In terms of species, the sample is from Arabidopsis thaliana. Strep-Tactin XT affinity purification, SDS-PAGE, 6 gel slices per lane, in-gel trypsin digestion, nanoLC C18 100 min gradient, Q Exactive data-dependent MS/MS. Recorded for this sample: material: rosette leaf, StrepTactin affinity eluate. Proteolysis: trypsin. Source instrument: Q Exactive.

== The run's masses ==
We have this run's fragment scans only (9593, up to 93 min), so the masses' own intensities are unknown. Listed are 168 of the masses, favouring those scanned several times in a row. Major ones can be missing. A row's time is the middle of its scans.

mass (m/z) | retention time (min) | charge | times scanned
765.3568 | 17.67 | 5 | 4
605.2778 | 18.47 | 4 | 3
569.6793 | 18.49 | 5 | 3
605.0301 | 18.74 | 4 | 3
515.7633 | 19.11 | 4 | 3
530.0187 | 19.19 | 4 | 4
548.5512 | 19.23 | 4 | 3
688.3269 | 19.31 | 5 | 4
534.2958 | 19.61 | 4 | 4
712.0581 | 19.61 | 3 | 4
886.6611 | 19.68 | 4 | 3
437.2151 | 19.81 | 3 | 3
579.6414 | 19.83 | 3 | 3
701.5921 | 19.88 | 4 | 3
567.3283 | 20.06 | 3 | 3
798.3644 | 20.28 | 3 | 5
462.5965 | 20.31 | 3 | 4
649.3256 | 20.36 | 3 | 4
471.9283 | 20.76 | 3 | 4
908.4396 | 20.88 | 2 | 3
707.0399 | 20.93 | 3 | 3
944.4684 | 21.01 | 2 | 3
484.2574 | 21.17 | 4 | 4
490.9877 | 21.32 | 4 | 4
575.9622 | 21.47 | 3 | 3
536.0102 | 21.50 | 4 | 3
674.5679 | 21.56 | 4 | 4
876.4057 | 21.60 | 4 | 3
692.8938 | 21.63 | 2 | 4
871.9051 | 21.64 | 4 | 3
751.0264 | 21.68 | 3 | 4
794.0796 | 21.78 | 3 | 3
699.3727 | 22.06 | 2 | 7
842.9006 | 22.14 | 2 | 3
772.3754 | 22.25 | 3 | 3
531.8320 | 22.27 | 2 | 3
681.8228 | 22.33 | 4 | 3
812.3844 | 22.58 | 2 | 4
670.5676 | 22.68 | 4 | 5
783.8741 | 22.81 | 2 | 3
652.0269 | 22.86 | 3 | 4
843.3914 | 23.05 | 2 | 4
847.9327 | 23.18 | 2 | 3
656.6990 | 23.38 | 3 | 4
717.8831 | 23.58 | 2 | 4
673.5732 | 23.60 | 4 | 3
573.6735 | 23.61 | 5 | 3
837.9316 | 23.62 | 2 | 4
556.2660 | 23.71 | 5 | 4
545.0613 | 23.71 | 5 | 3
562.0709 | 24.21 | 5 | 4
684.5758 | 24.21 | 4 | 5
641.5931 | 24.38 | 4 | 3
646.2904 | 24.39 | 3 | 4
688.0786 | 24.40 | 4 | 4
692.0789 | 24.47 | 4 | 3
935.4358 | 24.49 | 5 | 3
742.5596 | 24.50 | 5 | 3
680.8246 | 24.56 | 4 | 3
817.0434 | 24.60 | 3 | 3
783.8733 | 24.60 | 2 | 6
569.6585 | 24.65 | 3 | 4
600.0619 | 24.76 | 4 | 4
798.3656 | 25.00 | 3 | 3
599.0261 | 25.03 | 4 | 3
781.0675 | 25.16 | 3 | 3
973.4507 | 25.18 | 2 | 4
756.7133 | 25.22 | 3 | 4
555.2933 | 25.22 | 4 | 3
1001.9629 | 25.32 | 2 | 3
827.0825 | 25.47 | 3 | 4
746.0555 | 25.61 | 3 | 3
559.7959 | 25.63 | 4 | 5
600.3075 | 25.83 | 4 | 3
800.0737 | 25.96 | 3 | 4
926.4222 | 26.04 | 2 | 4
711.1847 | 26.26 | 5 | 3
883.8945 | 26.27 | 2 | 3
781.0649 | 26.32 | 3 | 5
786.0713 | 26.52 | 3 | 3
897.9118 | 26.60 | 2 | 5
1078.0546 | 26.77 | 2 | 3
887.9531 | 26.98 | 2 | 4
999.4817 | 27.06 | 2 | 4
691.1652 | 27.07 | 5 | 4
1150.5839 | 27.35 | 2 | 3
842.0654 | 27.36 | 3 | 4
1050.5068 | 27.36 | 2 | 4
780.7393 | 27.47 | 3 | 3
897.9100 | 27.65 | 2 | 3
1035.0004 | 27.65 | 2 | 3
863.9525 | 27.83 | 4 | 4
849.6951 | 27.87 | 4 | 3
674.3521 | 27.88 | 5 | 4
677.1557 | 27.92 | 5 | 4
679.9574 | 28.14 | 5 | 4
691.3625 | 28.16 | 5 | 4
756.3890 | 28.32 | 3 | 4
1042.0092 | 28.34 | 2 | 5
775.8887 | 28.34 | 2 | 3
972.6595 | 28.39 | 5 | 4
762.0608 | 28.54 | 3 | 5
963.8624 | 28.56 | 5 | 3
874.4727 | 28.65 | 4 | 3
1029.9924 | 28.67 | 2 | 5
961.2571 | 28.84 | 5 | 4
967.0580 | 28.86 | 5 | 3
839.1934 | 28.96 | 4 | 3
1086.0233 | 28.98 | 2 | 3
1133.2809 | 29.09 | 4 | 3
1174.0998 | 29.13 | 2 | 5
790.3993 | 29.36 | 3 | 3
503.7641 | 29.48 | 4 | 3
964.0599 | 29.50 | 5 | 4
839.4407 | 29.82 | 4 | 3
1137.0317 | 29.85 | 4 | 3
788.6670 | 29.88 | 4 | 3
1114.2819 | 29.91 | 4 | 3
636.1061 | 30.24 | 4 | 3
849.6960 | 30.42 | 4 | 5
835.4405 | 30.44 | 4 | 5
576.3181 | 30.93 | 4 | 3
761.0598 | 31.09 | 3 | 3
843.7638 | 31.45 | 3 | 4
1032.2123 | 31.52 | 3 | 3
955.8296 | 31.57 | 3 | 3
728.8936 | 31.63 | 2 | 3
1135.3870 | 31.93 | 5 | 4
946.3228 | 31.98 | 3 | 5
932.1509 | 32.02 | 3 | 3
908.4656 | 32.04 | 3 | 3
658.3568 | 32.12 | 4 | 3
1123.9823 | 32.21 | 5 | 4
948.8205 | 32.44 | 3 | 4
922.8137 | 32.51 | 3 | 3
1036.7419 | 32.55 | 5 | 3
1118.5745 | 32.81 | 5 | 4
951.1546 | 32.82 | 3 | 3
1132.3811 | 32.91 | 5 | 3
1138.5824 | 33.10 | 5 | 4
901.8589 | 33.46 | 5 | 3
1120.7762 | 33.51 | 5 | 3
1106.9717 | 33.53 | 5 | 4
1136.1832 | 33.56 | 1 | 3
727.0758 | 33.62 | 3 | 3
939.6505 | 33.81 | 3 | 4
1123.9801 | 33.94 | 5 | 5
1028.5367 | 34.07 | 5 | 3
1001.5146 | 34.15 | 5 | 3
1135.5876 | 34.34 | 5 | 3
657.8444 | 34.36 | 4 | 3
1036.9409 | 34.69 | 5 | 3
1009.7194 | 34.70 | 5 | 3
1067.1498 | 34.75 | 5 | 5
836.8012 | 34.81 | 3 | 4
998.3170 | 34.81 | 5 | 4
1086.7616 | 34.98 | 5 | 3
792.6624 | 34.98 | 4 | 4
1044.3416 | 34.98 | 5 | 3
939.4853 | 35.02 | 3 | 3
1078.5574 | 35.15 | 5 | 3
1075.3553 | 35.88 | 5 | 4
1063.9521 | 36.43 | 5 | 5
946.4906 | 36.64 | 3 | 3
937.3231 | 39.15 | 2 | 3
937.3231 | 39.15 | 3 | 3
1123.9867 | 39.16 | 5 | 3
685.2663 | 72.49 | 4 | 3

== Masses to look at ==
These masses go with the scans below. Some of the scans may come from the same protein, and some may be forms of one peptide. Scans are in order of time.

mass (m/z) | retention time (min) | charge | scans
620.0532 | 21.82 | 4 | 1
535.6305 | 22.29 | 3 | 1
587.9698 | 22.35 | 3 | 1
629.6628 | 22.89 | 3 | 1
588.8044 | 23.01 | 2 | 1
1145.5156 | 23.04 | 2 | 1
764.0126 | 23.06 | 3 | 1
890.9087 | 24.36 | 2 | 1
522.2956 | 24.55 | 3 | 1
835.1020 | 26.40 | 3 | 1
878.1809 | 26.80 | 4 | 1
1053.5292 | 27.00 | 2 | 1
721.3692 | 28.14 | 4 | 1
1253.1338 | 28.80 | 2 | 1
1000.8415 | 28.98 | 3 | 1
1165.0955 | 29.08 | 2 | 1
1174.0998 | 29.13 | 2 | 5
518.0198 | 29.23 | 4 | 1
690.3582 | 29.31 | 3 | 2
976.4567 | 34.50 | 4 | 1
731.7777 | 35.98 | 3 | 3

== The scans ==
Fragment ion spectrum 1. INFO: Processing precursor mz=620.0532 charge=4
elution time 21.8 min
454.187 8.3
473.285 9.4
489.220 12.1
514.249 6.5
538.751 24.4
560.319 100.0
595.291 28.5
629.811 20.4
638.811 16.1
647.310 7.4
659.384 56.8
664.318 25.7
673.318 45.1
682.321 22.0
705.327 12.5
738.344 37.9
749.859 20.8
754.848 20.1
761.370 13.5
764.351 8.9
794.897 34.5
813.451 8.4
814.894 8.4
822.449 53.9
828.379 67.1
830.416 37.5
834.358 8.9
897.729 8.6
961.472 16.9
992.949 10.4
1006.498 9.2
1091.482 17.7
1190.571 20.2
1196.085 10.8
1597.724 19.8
Rank 1: APM[+15.9949]GTGTHHAVLSSYEYVSQGLR (strong)
Labelled peaks:
y4: 473.285
y5: 560.319
y6: 659.384
y7: 822.449
b10²⁺: 489.220
b11²⁺: 538.751
b12²⁺: 595.291
b13²⁺: 638.811
b14²⁺: 682.321
b16²⁺: 828.379
b13-H2O²⁺: 629.811
b14-H2O²⁺: 673.318
b15-H2O²⁺: 754.848

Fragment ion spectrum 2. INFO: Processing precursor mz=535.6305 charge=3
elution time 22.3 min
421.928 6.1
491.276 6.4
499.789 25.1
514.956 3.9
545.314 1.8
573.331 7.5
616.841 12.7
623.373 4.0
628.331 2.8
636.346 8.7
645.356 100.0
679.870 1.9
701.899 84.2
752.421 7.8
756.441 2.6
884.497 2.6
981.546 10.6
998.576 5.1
Rank 1: TTIGSFPQTVELRR (strong)
Labelled peaks:
y8: 998.576
y8²⁺: 499.789
y9²⁺: 573.331
y10²⁺: 616.841
y11²⁺: 645.356
y12²⁺: 701.899
y13²⁺: 752.421
y6-NH3: 756.441
y7-NH3: 884.497
y8-NH3: 981.546
y8-NH3²⁺: 491.276
y11-H2O²⁺: 636.346

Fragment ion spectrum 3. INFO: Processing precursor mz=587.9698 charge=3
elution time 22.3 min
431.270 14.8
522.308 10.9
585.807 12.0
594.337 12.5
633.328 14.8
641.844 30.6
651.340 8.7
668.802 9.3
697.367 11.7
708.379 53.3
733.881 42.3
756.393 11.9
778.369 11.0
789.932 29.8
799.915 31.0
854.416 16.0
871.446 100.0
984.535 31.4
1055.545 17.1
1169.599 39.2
Rank 1: YSTQLNALYNYGARK (very strong)
Labelled peaks:
y4: 431.270
y5: 594.337
y6: 708.379
y7: 871.446
y8: 984.535
y9: 1055.545
y10: 1169.599
y11²⁺: 641.844
y13²⁺: 756.393
y14²⁺: 799.915
b7: 778.369
y7-NH3: 854.416
y11-NH3²⁺: 633.328
y12-NH3²⁺: 697.367

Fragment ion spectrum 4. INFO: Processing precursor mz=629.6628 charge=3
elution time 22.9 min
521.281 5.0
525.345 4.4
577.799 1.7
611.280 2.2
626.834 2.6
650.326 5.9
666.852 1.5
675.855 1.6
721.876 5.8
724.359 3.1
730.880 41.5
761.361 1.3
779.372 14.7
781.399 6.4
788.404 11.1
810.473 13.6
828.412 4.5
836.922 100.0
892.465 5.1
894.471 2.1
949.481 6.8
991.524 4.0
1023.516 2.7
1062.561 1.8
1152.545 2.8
Rank 1: TLPDQRNLGIEEQFAR (very strong)
Labelled peaks:
y4: 521.281
y5: 650.326
y6: 779.372
y7: 892.465
y8: 949.481
y9: 1062.561
y11²⁺: 666.852
y12²⁺: 730.880
y13²⁺: 788.404
y14²⁺: 836.922
y6-H2O: 761.361
y12-H2O²⁺: 721.876
y14-NH3²⁺: 828.412

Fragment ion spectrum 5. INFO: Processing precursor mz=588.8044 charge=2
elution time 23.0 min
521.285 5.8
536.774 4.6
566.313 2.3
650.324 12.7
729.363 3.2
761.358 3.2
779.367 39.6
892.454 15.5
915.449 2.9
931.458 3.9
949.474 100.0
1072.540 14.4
Against scan 4, this peptide measures about 710.37 Da lighter. Shared peaks include scan 4's y4, y5, y6, y7 and y8.
Rank 1: NLGIEEQFAR (very strong)
Labelled peaks:
y4: 521.285
y5: 650.324
y6: 779.367
y7: 892.454
y8: 949.474
b8: 931.458
y6-H2O: 761.358

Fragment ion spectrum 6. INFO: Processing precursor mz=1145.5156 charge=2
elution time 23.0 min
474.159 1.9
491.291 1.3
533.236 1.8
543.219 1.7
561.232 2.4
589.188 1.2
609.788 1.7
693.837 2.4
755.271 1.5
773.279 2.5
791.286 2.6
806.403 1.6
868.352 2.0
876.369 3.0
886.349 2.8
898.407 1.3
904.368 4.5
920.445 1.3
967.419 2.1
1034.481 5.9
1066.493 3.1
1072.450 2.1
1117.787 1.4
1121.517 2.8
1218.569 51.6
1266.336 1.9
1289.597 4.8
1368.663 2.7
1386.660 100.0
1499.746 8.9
Rank 1: TTDGWDDLPAPSGGGGGGGGSAVSSK (strong)
Labelled peaks:
y5: 491.291
y10: 806.403
y12: 920.445
y14: 1034.481
y15: 1121.517
y16: 1218.569
y16²⁺: 609.788
y17: 1289.597
y18: 1386.660
y18²⁺: 693.837
y19: 1499.746
b5: 561.232
b7: 791.286
b8: 904.368
b10: 1072.450
y18-H2O: 1368.663
b5-H2O: 543.219
b7-H2O: 773.279
b8-H2O: 886.349
a5: 533.236
a8: 876.369
internal-DGWD: 474.159

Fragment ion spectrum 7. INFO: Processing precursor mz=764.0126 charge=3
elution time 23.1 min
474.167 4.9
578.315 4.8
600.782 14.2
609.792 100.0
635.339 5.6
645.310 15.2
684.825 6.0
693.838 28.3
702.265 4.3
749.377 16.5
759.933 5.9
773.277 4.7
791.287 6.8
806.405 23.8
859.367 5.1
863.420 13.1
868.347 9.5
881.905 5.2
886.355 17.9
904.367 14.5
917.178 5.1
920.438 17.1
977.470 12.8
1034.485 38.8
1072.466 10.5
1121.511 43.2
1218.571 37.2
Same neutral mass as scan 6, at another charge and at about the same time. Recurring here: that scan's b10, y10, y12, y14, y15, y16, y16²⁺ and y18²⁺.
Rank 1: TTDGWDDLPAPSGGGGGGGGSAVSSK (very strong)
Labelled peaks:
y6: 578.315
y7: 635.339
y9: 749.377
y10: 806.405
y11: 863.420
y12: 920.438
y13: 977.470
y14: 1034.485
y15: 1121.511
y16: 1218.571
y16²⁺: 609.792
y17²⁺: 645.310
y18²⁺: 693.838
b7: 791.287
b8: 904.367
b10: 1072.466
y16-H2O²⁺: 600.782
y18-H2O²⁺: 684.825
b7-H2O: 773.277
b8-H2O: 886.355
internal-DGWD: 474.167

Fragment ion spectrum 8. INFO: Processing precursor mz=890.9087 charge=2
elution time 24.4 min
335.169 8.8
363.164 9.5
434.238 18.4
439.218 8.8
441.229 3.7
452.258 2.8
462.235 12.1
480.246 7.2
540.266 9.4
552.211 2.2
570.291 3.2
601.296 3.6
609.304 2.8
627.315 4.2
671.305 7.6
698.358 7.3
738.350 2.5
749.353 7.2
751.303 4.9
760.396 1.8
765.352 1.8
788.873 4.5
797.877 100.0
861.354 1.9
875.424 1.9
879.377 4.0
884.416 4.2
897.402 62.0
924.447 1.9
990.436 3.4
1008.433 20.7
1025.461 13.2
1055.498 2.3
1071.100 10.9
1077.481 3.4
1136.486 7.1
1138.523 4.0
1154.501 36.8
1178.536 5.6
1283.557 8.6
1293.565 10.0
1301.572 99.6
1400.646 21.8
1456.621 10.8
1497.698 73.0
Rank 1: EGPPVFEQPEMTYEK (very strong)
Labelled peaks:
y3: 439.218
y4: 540.266
y5: 671.305
y7: 897.402
y8: 1025.461
y9: 1154.501
y10: 1301.572
y11: 1400.646
y12: 1497.698
y12²⁺: 749.353
y13²⁺: 797.877
b5: 480.246
b6: 627.315
b8: 884.416
y8-NH3: 1008.433
y9-H2O: 1136.486
y10-H2O: 1283.557
y13-H2O²⁺: 788.873
b4-H2O: 363.164
b5-H2O: 462.235
b6-H2O: 609.304
b7-H2O: 738.350
internal-PPVFE: 570.291
internal-PVFEQ: 601.296

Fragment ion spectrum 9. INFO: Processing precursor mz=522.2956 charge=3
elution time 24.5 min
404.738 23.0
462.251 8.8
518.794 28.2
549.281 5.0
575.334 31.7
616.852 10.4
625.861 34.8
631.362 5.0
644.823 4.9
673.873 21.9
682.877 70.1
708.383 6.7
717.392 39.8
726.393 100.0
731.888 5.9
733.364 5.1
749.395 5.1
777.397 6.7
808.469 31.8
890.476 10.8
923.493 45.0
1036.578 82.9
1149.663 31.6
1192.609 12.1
Rank 1: LSNTLLDGRSFTLK (very strong)
Labelled peaks:
y7: 808.469
y7²⁺: 404.738
y8: 923.493
y8²⁺: 462.251
y9: 1036.578
y9²⁺: 518.794
y10: 1149.663
y10²⁺: 575.334
y11²⁺: 625.861
y12²⁺: 682.877
y13²⁺: 726.393
y11-H2O²⁺: 616.852
y12-H2O²⁺: 673.873
y13-H2O²⁺: 717.392
b12-NH3²⁺: 644.823

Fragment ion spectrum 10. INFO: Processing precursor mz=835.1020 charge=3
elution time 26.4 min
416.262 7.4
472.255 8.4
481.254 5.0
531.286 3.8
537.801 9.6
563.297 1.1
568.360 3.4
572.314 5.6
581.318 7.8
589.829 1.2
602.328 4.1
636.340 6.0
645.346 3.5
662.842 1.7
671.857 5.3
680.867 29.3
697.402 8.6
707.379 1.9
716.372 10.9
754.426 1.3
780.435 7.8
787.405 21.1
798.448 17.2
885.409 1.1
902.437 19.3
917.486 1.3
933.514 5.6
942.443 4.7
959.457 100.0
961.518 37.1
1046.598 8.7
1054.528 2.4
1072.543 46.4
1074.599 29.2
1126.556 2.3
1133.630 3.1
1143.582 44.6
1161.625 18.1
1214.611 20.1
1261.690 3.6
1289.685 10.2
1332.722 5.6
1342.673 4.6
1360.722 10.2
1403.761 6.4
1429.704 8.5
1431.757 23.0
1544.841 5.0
Rank 1: RVQLAETYLSQAALGDANADAIGR (very strong)
Labelled peaks:
y4: 416.262
y5: 531.286
y6: 602.328
y7: 716.372
y8: 787.405
y9: 902.437
y10: 959.457
y11: 1072.543
y12: 1143.582
y13: 1214.611
y14: 1342.673
y15: 1429.704
b5: 568.360
b6: 697.402
b7: 798.448
b8: 961.518
b8²⁺: 481.254
b9: 1074.599
b9²⁺: 537.801
b10: 1161.625
b10²⁺: 581.318
b11: 1289.685
b11²⁺: 645.346
b12: 1360.722
b12²⁺: 680.867
b13: 1431.757
b14: 1544.841
y9-NH3: 885.409
y10-NH3: 942.443
y11-H2O: 1054.528
y12-NH3: 1126.556
y14-H2O²⁺: 662.842
b7-H2O: 780.435
b8-H2O²⁺: 472.255
b10-H2O²⁺: 572.314
b11-H2O²⁺: 636.340
b12-H2O²⁺: 671.857
b13-H2O²⁺: 707.379
a8: 933.514
a9: 1046.598
a10: 1133.630
a11: 1261.690
a12: 1332.722
a13: 1403.761

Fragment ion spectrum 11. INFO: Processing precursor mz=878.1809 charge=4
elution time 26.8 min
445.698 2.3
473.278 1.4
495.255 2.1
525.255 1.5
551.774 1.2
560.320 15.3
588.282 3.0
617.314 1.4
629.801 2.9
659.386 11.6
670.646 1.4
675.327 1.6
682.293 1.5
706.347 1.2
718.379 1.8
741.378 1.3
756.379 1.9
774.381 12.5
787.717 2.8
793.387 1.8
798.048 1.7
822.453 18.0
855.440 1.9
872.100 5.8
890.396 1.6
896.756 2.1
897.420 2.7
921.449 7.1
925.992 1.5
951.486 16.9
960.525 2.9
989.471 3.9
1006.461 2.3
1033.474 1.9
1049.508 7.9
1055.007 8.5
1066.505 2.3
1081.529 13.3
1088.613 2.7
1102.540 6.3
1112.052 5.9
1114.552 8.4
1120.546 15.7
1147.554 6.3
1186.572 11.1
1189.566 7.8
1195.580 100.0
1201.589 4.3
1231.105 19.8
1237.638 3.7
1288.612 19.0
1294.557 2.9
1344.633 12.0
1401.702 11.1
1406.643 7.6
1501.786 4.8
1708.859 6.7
Relative to scan 1, this peptide measures about 1032.51 Da heavier. Recurring here: scan 1's y4, y5, y6 and y7. Moved by the same mass, divided by the ion's charge: scan 1's b11²⁺ to 1055.007 (b21²⁺ here), b16²⁺ to 1344.633 (b26²⁺ here).
Rank 1: GKGMVDSVFQAPMGTGTHHAVLSSYEYVSQGLR (very strong)
Labelled peaks:
y4: 473.278
y5: 560.320
y6: 659.386
y7: 822.453
y8: 951.486
y9: 1114.552
y10: 1201.589
y11: 1288.612
y12: 1401.702
y15: 1708.859
y20²⁺: 1081.529
y22²⁺: 1195.580
y23²⁺: 1231.105
b6: 588.282
b8: 774.381
b9: 921.449
b10: 1049.508
b10²⁺: 525.255
b11: 1120.546
b20³⁺: 670.646
b21²⁺: 1055.007
b22³⁺: 741.378
b26²⁺: 1344.633
b26³⁺: 896.756
y22-H2O²⁺: 1186.572
b8-H2O: 756.379
b11-H2O: 1102.540
b11-H2O²⁺: 551.774
b24-H2O²⁺: 1189.566

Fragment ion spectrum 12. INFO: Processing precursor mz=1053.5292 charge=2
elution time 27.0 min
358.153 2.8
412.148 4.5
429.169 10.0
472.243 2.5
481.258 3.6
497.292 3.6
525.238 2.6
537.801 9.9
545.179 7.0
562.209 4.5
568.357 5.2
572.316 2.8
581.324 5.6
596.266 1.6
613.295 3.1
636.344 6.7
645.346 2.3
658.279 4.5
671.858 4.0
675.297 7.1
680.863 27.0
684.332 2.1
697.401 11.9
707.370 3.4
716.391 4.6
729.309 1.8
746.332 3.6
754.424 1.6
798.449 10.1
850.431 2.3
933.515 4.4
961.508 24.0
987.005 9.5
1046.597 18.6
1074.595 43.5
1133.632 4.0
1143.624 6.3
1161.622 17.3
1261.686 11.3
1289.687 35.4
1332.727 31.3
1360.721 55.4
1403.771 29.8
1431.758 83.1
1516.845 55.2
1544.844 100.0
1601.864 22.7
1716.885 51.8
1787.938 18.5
Relative to scan 10, this peptide measures about 397.24 Da lighter. Shared peaks include scan 10's b10, b10²⁺, b11, b11²⁺, b12, b12²⁺, b13 and b14. Shifted by that mass: scan 10's y10 to 562.209 (y6 here), y11 to 675.297 (y7 here), y12 to 746.332 (y8 here).
Rank 1: RVQLAETYLSQAALGDANAD (very strong)
Labelled peaks:
y6: 562.209
y7: 675.297
y8: 746.332
b5: 568.357
b6: 697.401
b7: 798.449
b8: 961.508
b9: 1074.595
b10: 1161.622
b10²⁺: 581.324
b11: 1289.687
b11²⁺: 645.346
b12: 1360.721
b12²⁺: 680.863
b13: 1431.758
b13²⁺: 716.391
b14: 1544.844
b15: 1601.864
b16: 1716.885
b17: 1787.938
b19²⁺: 987.005
y6-NH3: 545.179
y8-NH3: 729.309
b10-H2O: 1143.624
b10-H2O²⁺: 572.316
b11-H2O²⁺: 636.344
b12-H2O²⁺: 671.858
b13-H2O²⁺: 707.370
b16-NH3²⁺: 850.431
a8: 933.515
a9: 1046.597
a10: 1133.632
a11: 1261.686
a12: 1332.727
a13: 1403.771
a14: 1516.845

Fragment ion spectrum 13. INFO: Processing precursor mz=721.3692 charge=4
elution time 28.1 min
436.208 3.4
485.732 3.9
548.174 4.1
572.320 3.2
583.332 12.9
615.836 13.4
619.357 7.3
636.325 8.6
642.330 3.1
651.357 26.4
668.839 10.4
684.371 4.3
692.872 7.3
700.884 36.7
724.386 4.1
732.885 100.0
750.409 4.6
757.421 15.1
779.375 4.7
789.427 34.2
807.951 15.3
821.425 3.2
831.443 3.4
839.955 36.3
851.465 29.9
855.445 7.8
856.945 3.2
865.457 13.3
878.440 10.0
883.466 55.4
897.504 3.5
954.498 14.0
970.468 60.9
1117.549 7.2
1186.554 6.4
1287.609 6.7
Rank 1: VPIIC[+57.0215]TGNDFSTLYAPLIRDGRM[+15.9949]EK (strong)
Labelled peaks:
y5: 636.325
y10²⁺: 615.836
y11²⁺: 651.357
y12²⁺: 732.885
y13²⁺: 789.427
y14²⁺: 839.955
y15²⁺: 883.466
b5: 583.332
b6: 684.371
b8: 855.445
b9: 970.468
b10: 1117.549
y5-CH4SO: 572.320
y11-CH4SO²⁺: 619.357
y12-CH4SO²⁺: 700.884
y12-NH3²⁺: 724.386
y14-CH4SO²⁺: 807.951
y14-NH3²⁺: 831.443
y15-CH4SO²⁺: 851.465
b11-H2O: 1186.554
b12-H2O: 1287.609
internal-PIIC[+57.0215]TG: 642.330

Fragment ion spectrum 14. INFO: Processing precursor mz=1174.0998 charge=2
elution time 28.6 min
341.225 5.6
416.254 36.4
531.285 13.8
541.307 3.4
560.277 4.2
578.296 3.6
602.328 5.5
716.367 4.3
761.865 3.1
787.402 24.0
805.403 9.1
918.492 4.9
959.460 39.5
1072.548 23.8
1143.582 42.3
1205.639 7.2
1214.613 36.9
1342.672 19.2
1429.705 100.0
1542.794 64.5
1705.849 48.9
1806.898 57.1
Relative to scan 10, the neutral mass is about 156.10 Da lighter. Recurring here: scan 10's y7, y8, y10, y11, y12, y13, y14 and y15. Moved by the same mass: scan 10's b6 to 541.307 (b5 here), b8 to 805.403 (b7 here), b9 to 918.492 (b8 here).
Rank 1: VQLAETYLSQAALGDANADAIGR (very strong)
Labelled peaks:
y4: 416.254
y5: 531.285
y6: 602.328
y7: 716.367
y8: 787.402
y10: 959.460
y11: 1072.548
y12: 1143.582
y13: 1214.613
y14: 1342.672
y15: 1429.705
y16: 1542.794
y17: 1705.849
y18: 1806.898
b3: 341.225
b5: 541.307
b7: 805.403
b8: 918.492

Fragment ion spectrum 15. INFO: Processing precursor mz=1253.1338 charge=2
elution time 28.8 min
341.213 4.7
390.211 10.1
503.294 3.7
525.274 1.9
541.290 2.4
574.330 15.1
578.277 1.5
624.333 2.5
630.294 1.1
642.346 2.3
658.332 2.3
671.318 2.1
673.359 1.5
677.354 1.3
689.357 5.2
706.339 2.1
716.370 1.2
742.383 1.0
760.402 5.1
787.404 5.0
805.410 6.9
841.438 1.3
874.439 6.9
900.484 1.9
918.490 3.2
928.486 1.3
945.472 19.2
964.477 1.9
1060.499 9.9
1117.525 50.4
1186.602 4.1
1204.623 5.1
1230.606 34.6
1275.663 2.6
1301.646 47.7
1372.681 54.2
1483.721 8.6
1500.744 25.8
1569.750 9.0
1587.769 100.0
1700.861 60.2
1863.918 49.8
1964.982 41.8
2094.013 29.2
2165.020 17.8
Against scan 14, the neutral mass is about 158.07 Da heavier. Shared peaks include that scan's b7 and b8. Moved by the same mass: that scan's y4 to 574.330 (y6 here), y5 to 689.357 (y7 here), y6 to 760.402 (y8 here), y7 to 874.439 (y9 here), y8 to 945.472 (y10 here).
Rank 1: VQLAETYLSQAALGDANADAIGRGT (very strong)
Labelled peaks:
y4: 390.211
y5: 503.294
y6: 574.330
y7: 689.357
y8: 760.402
y9: 874.439
y10: 945.472
y11: 1060.499
y12: 1117.525
y13: 1230.606
y14: 1301.646
y15: 1372.681
y16: 1500.744
y17: 1587.769
y18: 1700.861
y19: 1863.918
y20: 1964.982
y21: 2094.013
b6: 642.346
b7: 805.410
b8: 918.490
b11: 1204.623
b12: 1275.663
y8-H2O: 742.383
y16-NH3: 1483.721
y17-H2O: 1569.750
b6-H2O: 624.333
b7-H2O: 787.404
b8-H2O: 900.484
b11-H2O: 1186.602

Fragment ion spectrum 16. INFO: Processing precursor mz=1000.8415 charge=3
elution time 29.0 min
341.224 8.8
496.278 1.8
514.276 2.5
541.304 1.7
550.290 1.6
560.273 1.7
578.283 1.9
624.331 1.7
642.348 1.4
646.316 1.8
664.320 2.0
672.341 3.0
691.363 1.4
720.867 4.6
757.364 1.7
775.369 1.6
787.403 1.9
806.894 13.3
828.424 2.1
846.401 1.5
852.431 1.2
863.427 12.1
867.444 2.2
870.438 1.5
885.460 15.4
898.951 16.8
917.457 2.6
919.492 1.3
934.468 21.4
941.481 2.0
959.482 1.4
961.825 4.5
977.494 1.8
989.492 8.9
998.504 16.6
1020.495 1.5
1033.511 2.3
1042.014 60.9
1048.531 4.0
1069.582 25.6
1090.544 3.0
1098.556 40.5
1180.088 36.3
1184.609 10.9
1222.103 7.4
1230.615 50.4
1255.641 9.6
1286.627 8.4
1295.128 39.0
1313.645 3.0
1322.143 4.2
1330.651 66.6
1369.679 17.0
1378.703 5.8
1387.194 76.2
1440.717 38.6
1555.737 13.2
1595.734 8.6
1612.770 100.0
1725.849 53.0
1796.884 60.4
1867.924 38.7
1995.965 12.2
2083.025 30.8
Relative to scan 15, the neutral mass is about 495.25 Da heavier. The peaks in common include scan 15's b6. Moved by the same mass: that scan's y4 to 885.460 (y8 here), y6 to 1069.582 (y10 here), y7 to 1184.609 (y11 here), y8 to 1255.641 (y12 here), y9 to 1369.679 (y13 here).
Rank 1: VQLAETYLSQAALGDANADAIGRGTFYGK (very strong)
Labelled peaks:
y4: 514.276
y6: 672.341
y7: 828.424
y8: 885.460
y10: 1069.582
y11: 1184.609
y12: 1255.641
y13: 1369.679
y14: 1440.717
y14²⁺: 720.867
y15: 1555.737
y16: 1612.770
y16²⁺: 806.894
y17: 1725.849
y17²⁺: 863.427
y18: 1796.884
y18²⁺: 898.951
y19: 1867.924
y19²⁺: 934.468
y20: 1995.965
y20²⁺: 998.504
y21: 2083.025
y21²⁺: 1042.014
y22²⁺: 1098.556
y23²⁺: 1180.088
y24²⁺: 1230.615
y25²⁺: 1295.128
y26²⁺: 1330.651
y27²⁺: 1387.194
b3: 341.224
b5: 541.304
b6: 642.348
y8-H2O: 867.444
y16-NH3: 1595.734
y20-H2O²⁺: 989.492
y21-NH3²⁺: 1033.511
y24-NH3²⁺: 1222.103
y25-NH3²⁺: 1286.627
y26-NH3²⁺: 1322.143
y27-NH3²⁺: 1378.703
b6-H2O: 624.331
b7-H2O: 787.403

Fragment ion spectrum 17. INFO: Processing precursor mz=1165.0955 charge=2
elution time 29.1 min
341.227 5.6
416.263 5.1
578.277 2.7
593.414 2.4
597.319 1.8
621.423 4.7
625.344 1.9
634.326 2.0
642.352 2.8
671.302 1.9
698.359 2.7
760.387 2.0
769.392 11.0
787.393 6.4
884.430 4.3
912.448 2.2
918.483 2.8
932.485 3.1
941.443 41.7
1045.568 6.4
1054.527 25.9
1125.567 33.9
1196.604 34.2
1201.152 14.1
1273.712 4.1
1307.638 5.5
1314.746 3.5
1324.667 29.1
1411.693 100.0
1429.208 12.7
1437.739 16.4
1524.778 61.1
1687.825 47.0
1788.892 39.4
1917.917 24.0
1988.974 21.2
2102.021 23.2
Against scan 14, the neutral mass is about 18.01 Da lighter. Recurring here: scan 14's b8 and y4. Shifted by that mass: that scan's y7 to 698.359, y8 to 769.392, y10 to 941.443, y11 to 1054.527, y12 to 1125.567.
Rank 1: VQLAETYLSQAALGDANAD[-18.0106]AIGR (strong)
Labelled peaks:
y4: 416.263
y7: 698.359
y8: 769.392
y9: 884.430
y10: 941.443
y11: 1054.527
y12: 1125.567
y13: 1196.604
y14: 1324.667
y15: 1411.693
y16: 1524.778
y17: 1687.825
y18: 1788.892
y19: 1917.917
y20: 1988.974
y21: 2102.021
b6: 642.352
b8: 918.483
y14-NH3: 1307.638
b7-H2O: 787.393

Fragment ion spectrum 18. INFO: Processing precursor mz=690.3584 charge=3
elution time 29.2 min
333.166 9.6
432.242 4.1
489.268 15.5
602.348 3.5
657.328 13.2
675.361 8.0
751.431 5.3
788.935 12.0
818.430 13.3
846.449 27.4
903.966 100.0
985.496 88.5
Rank 1: VYDDEVRKFVESLGVE[+57.0215]K (weak) or VYDDEVRKFVESLGVEK[+57.0215] (very weak)
The doubt is over which residue is modified.
Labelled peaks (first sequence):
y3: 432.242
y4: 489.268
y5: 602.348
y7: 818.430
y13²⁺: 788.935
y14²⁺: 846.449
y15²⁺: 903.966
y16²⁺: 985.496
y16³⁺: 657.328

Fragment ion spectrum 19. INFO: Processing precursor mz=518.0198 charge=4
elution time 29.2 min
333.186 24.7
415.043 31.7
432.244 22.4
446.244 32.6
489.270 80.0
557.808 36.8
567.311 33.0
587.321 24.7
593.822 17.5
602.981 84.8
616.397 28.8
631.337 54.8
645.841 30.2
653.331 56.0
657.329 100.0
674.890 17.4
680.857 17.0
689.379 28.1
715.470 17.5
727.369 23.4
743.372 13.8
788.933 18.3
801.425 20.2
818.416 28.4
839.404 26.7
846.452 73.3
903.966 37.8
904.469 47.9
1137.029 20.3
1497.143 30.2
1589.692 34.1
Rank 1: VYDDEVRKFVESLGVE[+57.0215]K (weak) or VYDDEVRKFVESLGVEK[+57.0215] (very weak)
The doubt is over which residue is modified.
Labelled peaks (first sequence):
y3: 432.244
y4: 489.270
y6: 689.379
y7: 818.416
y11²⁺: 674.890
y13²⁺: 788.933
y14²⁺: 846.452
y15²⁺: 903.966
y15³⁺: 602.981
y16³⁺: 657.329
y15²⁺ 13C: 904.469

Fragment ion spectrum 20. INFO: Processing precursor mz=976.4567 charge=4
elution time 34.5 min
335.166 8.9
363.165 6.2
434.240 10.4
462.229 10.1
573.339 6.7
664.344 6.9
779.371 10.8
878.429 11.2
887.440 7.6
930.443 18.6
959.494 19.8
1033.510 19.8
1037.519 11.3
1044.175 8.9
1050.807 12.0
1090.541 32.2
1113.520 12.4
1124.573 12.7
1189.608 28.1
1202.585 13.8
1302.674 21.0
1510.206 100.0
Rank 1: EGPPVFEQPEMTYEKLMEYGNMLVMEQENVK[+57.0215]R (very weak)
Labelled peaks:
y4: 573.339
y7: 959.494
y8: 1090.541
y9: 1189.608
y10: 1302.674
y24²⁺: 1510.206
b4-H2O: 363.165
b5-H2O: 462.229

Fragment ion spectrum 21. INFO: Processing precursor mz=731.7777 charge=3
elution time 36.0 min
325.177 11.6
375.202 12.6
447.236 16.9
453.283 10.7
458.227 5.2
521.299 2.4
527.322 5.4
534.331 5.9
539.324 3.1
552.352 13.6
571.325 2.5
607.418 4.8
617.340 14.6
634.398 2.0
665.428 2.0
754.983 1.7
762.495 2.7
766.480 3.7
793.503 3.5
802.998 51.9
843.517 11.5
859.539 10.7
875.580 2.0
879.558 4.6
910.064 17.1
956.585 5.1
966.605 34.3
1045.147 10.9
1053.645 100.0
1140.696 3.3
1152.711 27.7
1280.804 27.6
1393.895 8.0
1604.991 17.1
Rank 1: NFLTLPNIKVPLILGIWGGK (very strong)
Labelled peaks:
y4: 447.236
y6: 617.340
y8: 843.517
y9: 956.585
y10: 1053.645
y10²⁺: 527.322
y11: 1152.711
y12: 1280.804
y13: 1393.895
y15: 1604.991
y15²⁺: 802.998
y16²⁺: 859.539
y17²⁺: 910.064
y18²⁺: 966.605
b3: 375.202
b5-H2O: 571.325
internal-PNIK: 453.283
internal-PNIKV: 552.352
internal-PLILGI: 607.418

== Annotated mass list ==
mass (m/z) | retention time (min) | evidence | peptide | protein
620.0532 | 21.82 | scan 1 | APM[+15.9949]GTGTHHAVLSSYEYVSQGLR | RCA
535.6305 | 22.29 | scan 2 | TTIGSFPQTVELRR | MS1 (or a close relative)
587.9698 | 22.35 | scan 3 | YSTQLNALYNYGARK | At1g29670
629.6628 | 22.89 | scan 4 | TLPDQRNLGIEEQFAR | PB1 domain-containing protein (A0A654EQW2)
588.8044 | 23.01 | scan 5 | NLGIEEQFAR | PB1 domain-containing protein (A0A654EQW2)
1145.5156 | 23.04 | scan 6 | TTDGWDDLPAPSGGGGGGGGSAVSSK | PB1 domain-containing protein (A0A654EQW2)
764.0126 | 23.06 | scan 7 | TTDGWDDLPAPSGGGGGGGGSAVSSK | PB1 domain-containing protein (A0A654EQW2)
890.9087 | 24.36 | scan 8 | EGPPVFEQPEMTYEK | RCA
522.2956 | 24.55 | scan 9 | LSNTLLDGRSFTLK | PB1 domain-containing protein (A0A654EQW2)
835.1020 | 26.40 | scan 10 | RVQLAETYLSQAALGDANADAIGR | RCA
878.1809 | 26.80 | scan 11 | GKGMVDSVFQAPMGTGTHHAVLSSYEYVSQGLR | RCA
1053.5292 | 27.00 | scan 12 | RVQLAETYLSQAALGDANAD | RCA
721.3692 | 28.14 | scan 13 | VPIIC[+57.0215]TGNDFSTLYAPLIRDGRM[+15.9949]EK | RCA
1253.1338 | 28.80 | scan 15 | VQLAETYLSQAALGDANADAIGRGT | RCA
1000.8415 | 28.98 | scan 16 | VQLAETYLSQAALGDANADAIGRGTFYGK | RCA
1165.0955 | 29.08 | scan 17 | VQLAETYLSQAALGDANAD[-18.0106]AIGR | RCA
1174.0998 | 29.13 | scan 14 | VQLAETYLSQAALGDANADAIGR | RCA
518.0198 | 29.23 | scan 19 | VYDDEVRKFVESLGVE[+57.0215]K (uncertain) | RCA, if the peptide is right
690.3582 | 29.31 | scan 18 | VYDDEVRKFVESLGVE[+57.0215]K (uncertain) | RCA, if the peptide is right
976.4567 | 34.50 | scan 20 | EGPPVFEQPEMTYEKLMEYGNMLVMEQENVK[+57.0215]R (only a guess) | RCA, if the peptide is right
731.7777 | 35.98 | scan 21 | NFLTLPNIKVPLILGIWGGK | RCA

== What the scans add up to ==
- Scans 1, 8, 10, 11, 12, 13, 14, 15, 16, 17 and 21: 10 peptides of Ribulose bisphosphate carboxylase/oxygenase activase, chloroplastic (RCA, P10896). These scans cover residues 88-120, 148-167, 278-302, 378-392 and 409-438 of its 474 residues. Scans 18, 19 and 20 may belong here too.
- Scans 4, 5, 6, 7 and 9: 4 peptides of PB1 domain-containing protein (AN1_LOCUS7164, A0A654EQW2). These scans cover residues 49-74, 119-132 and 318-333 of its 720 residues.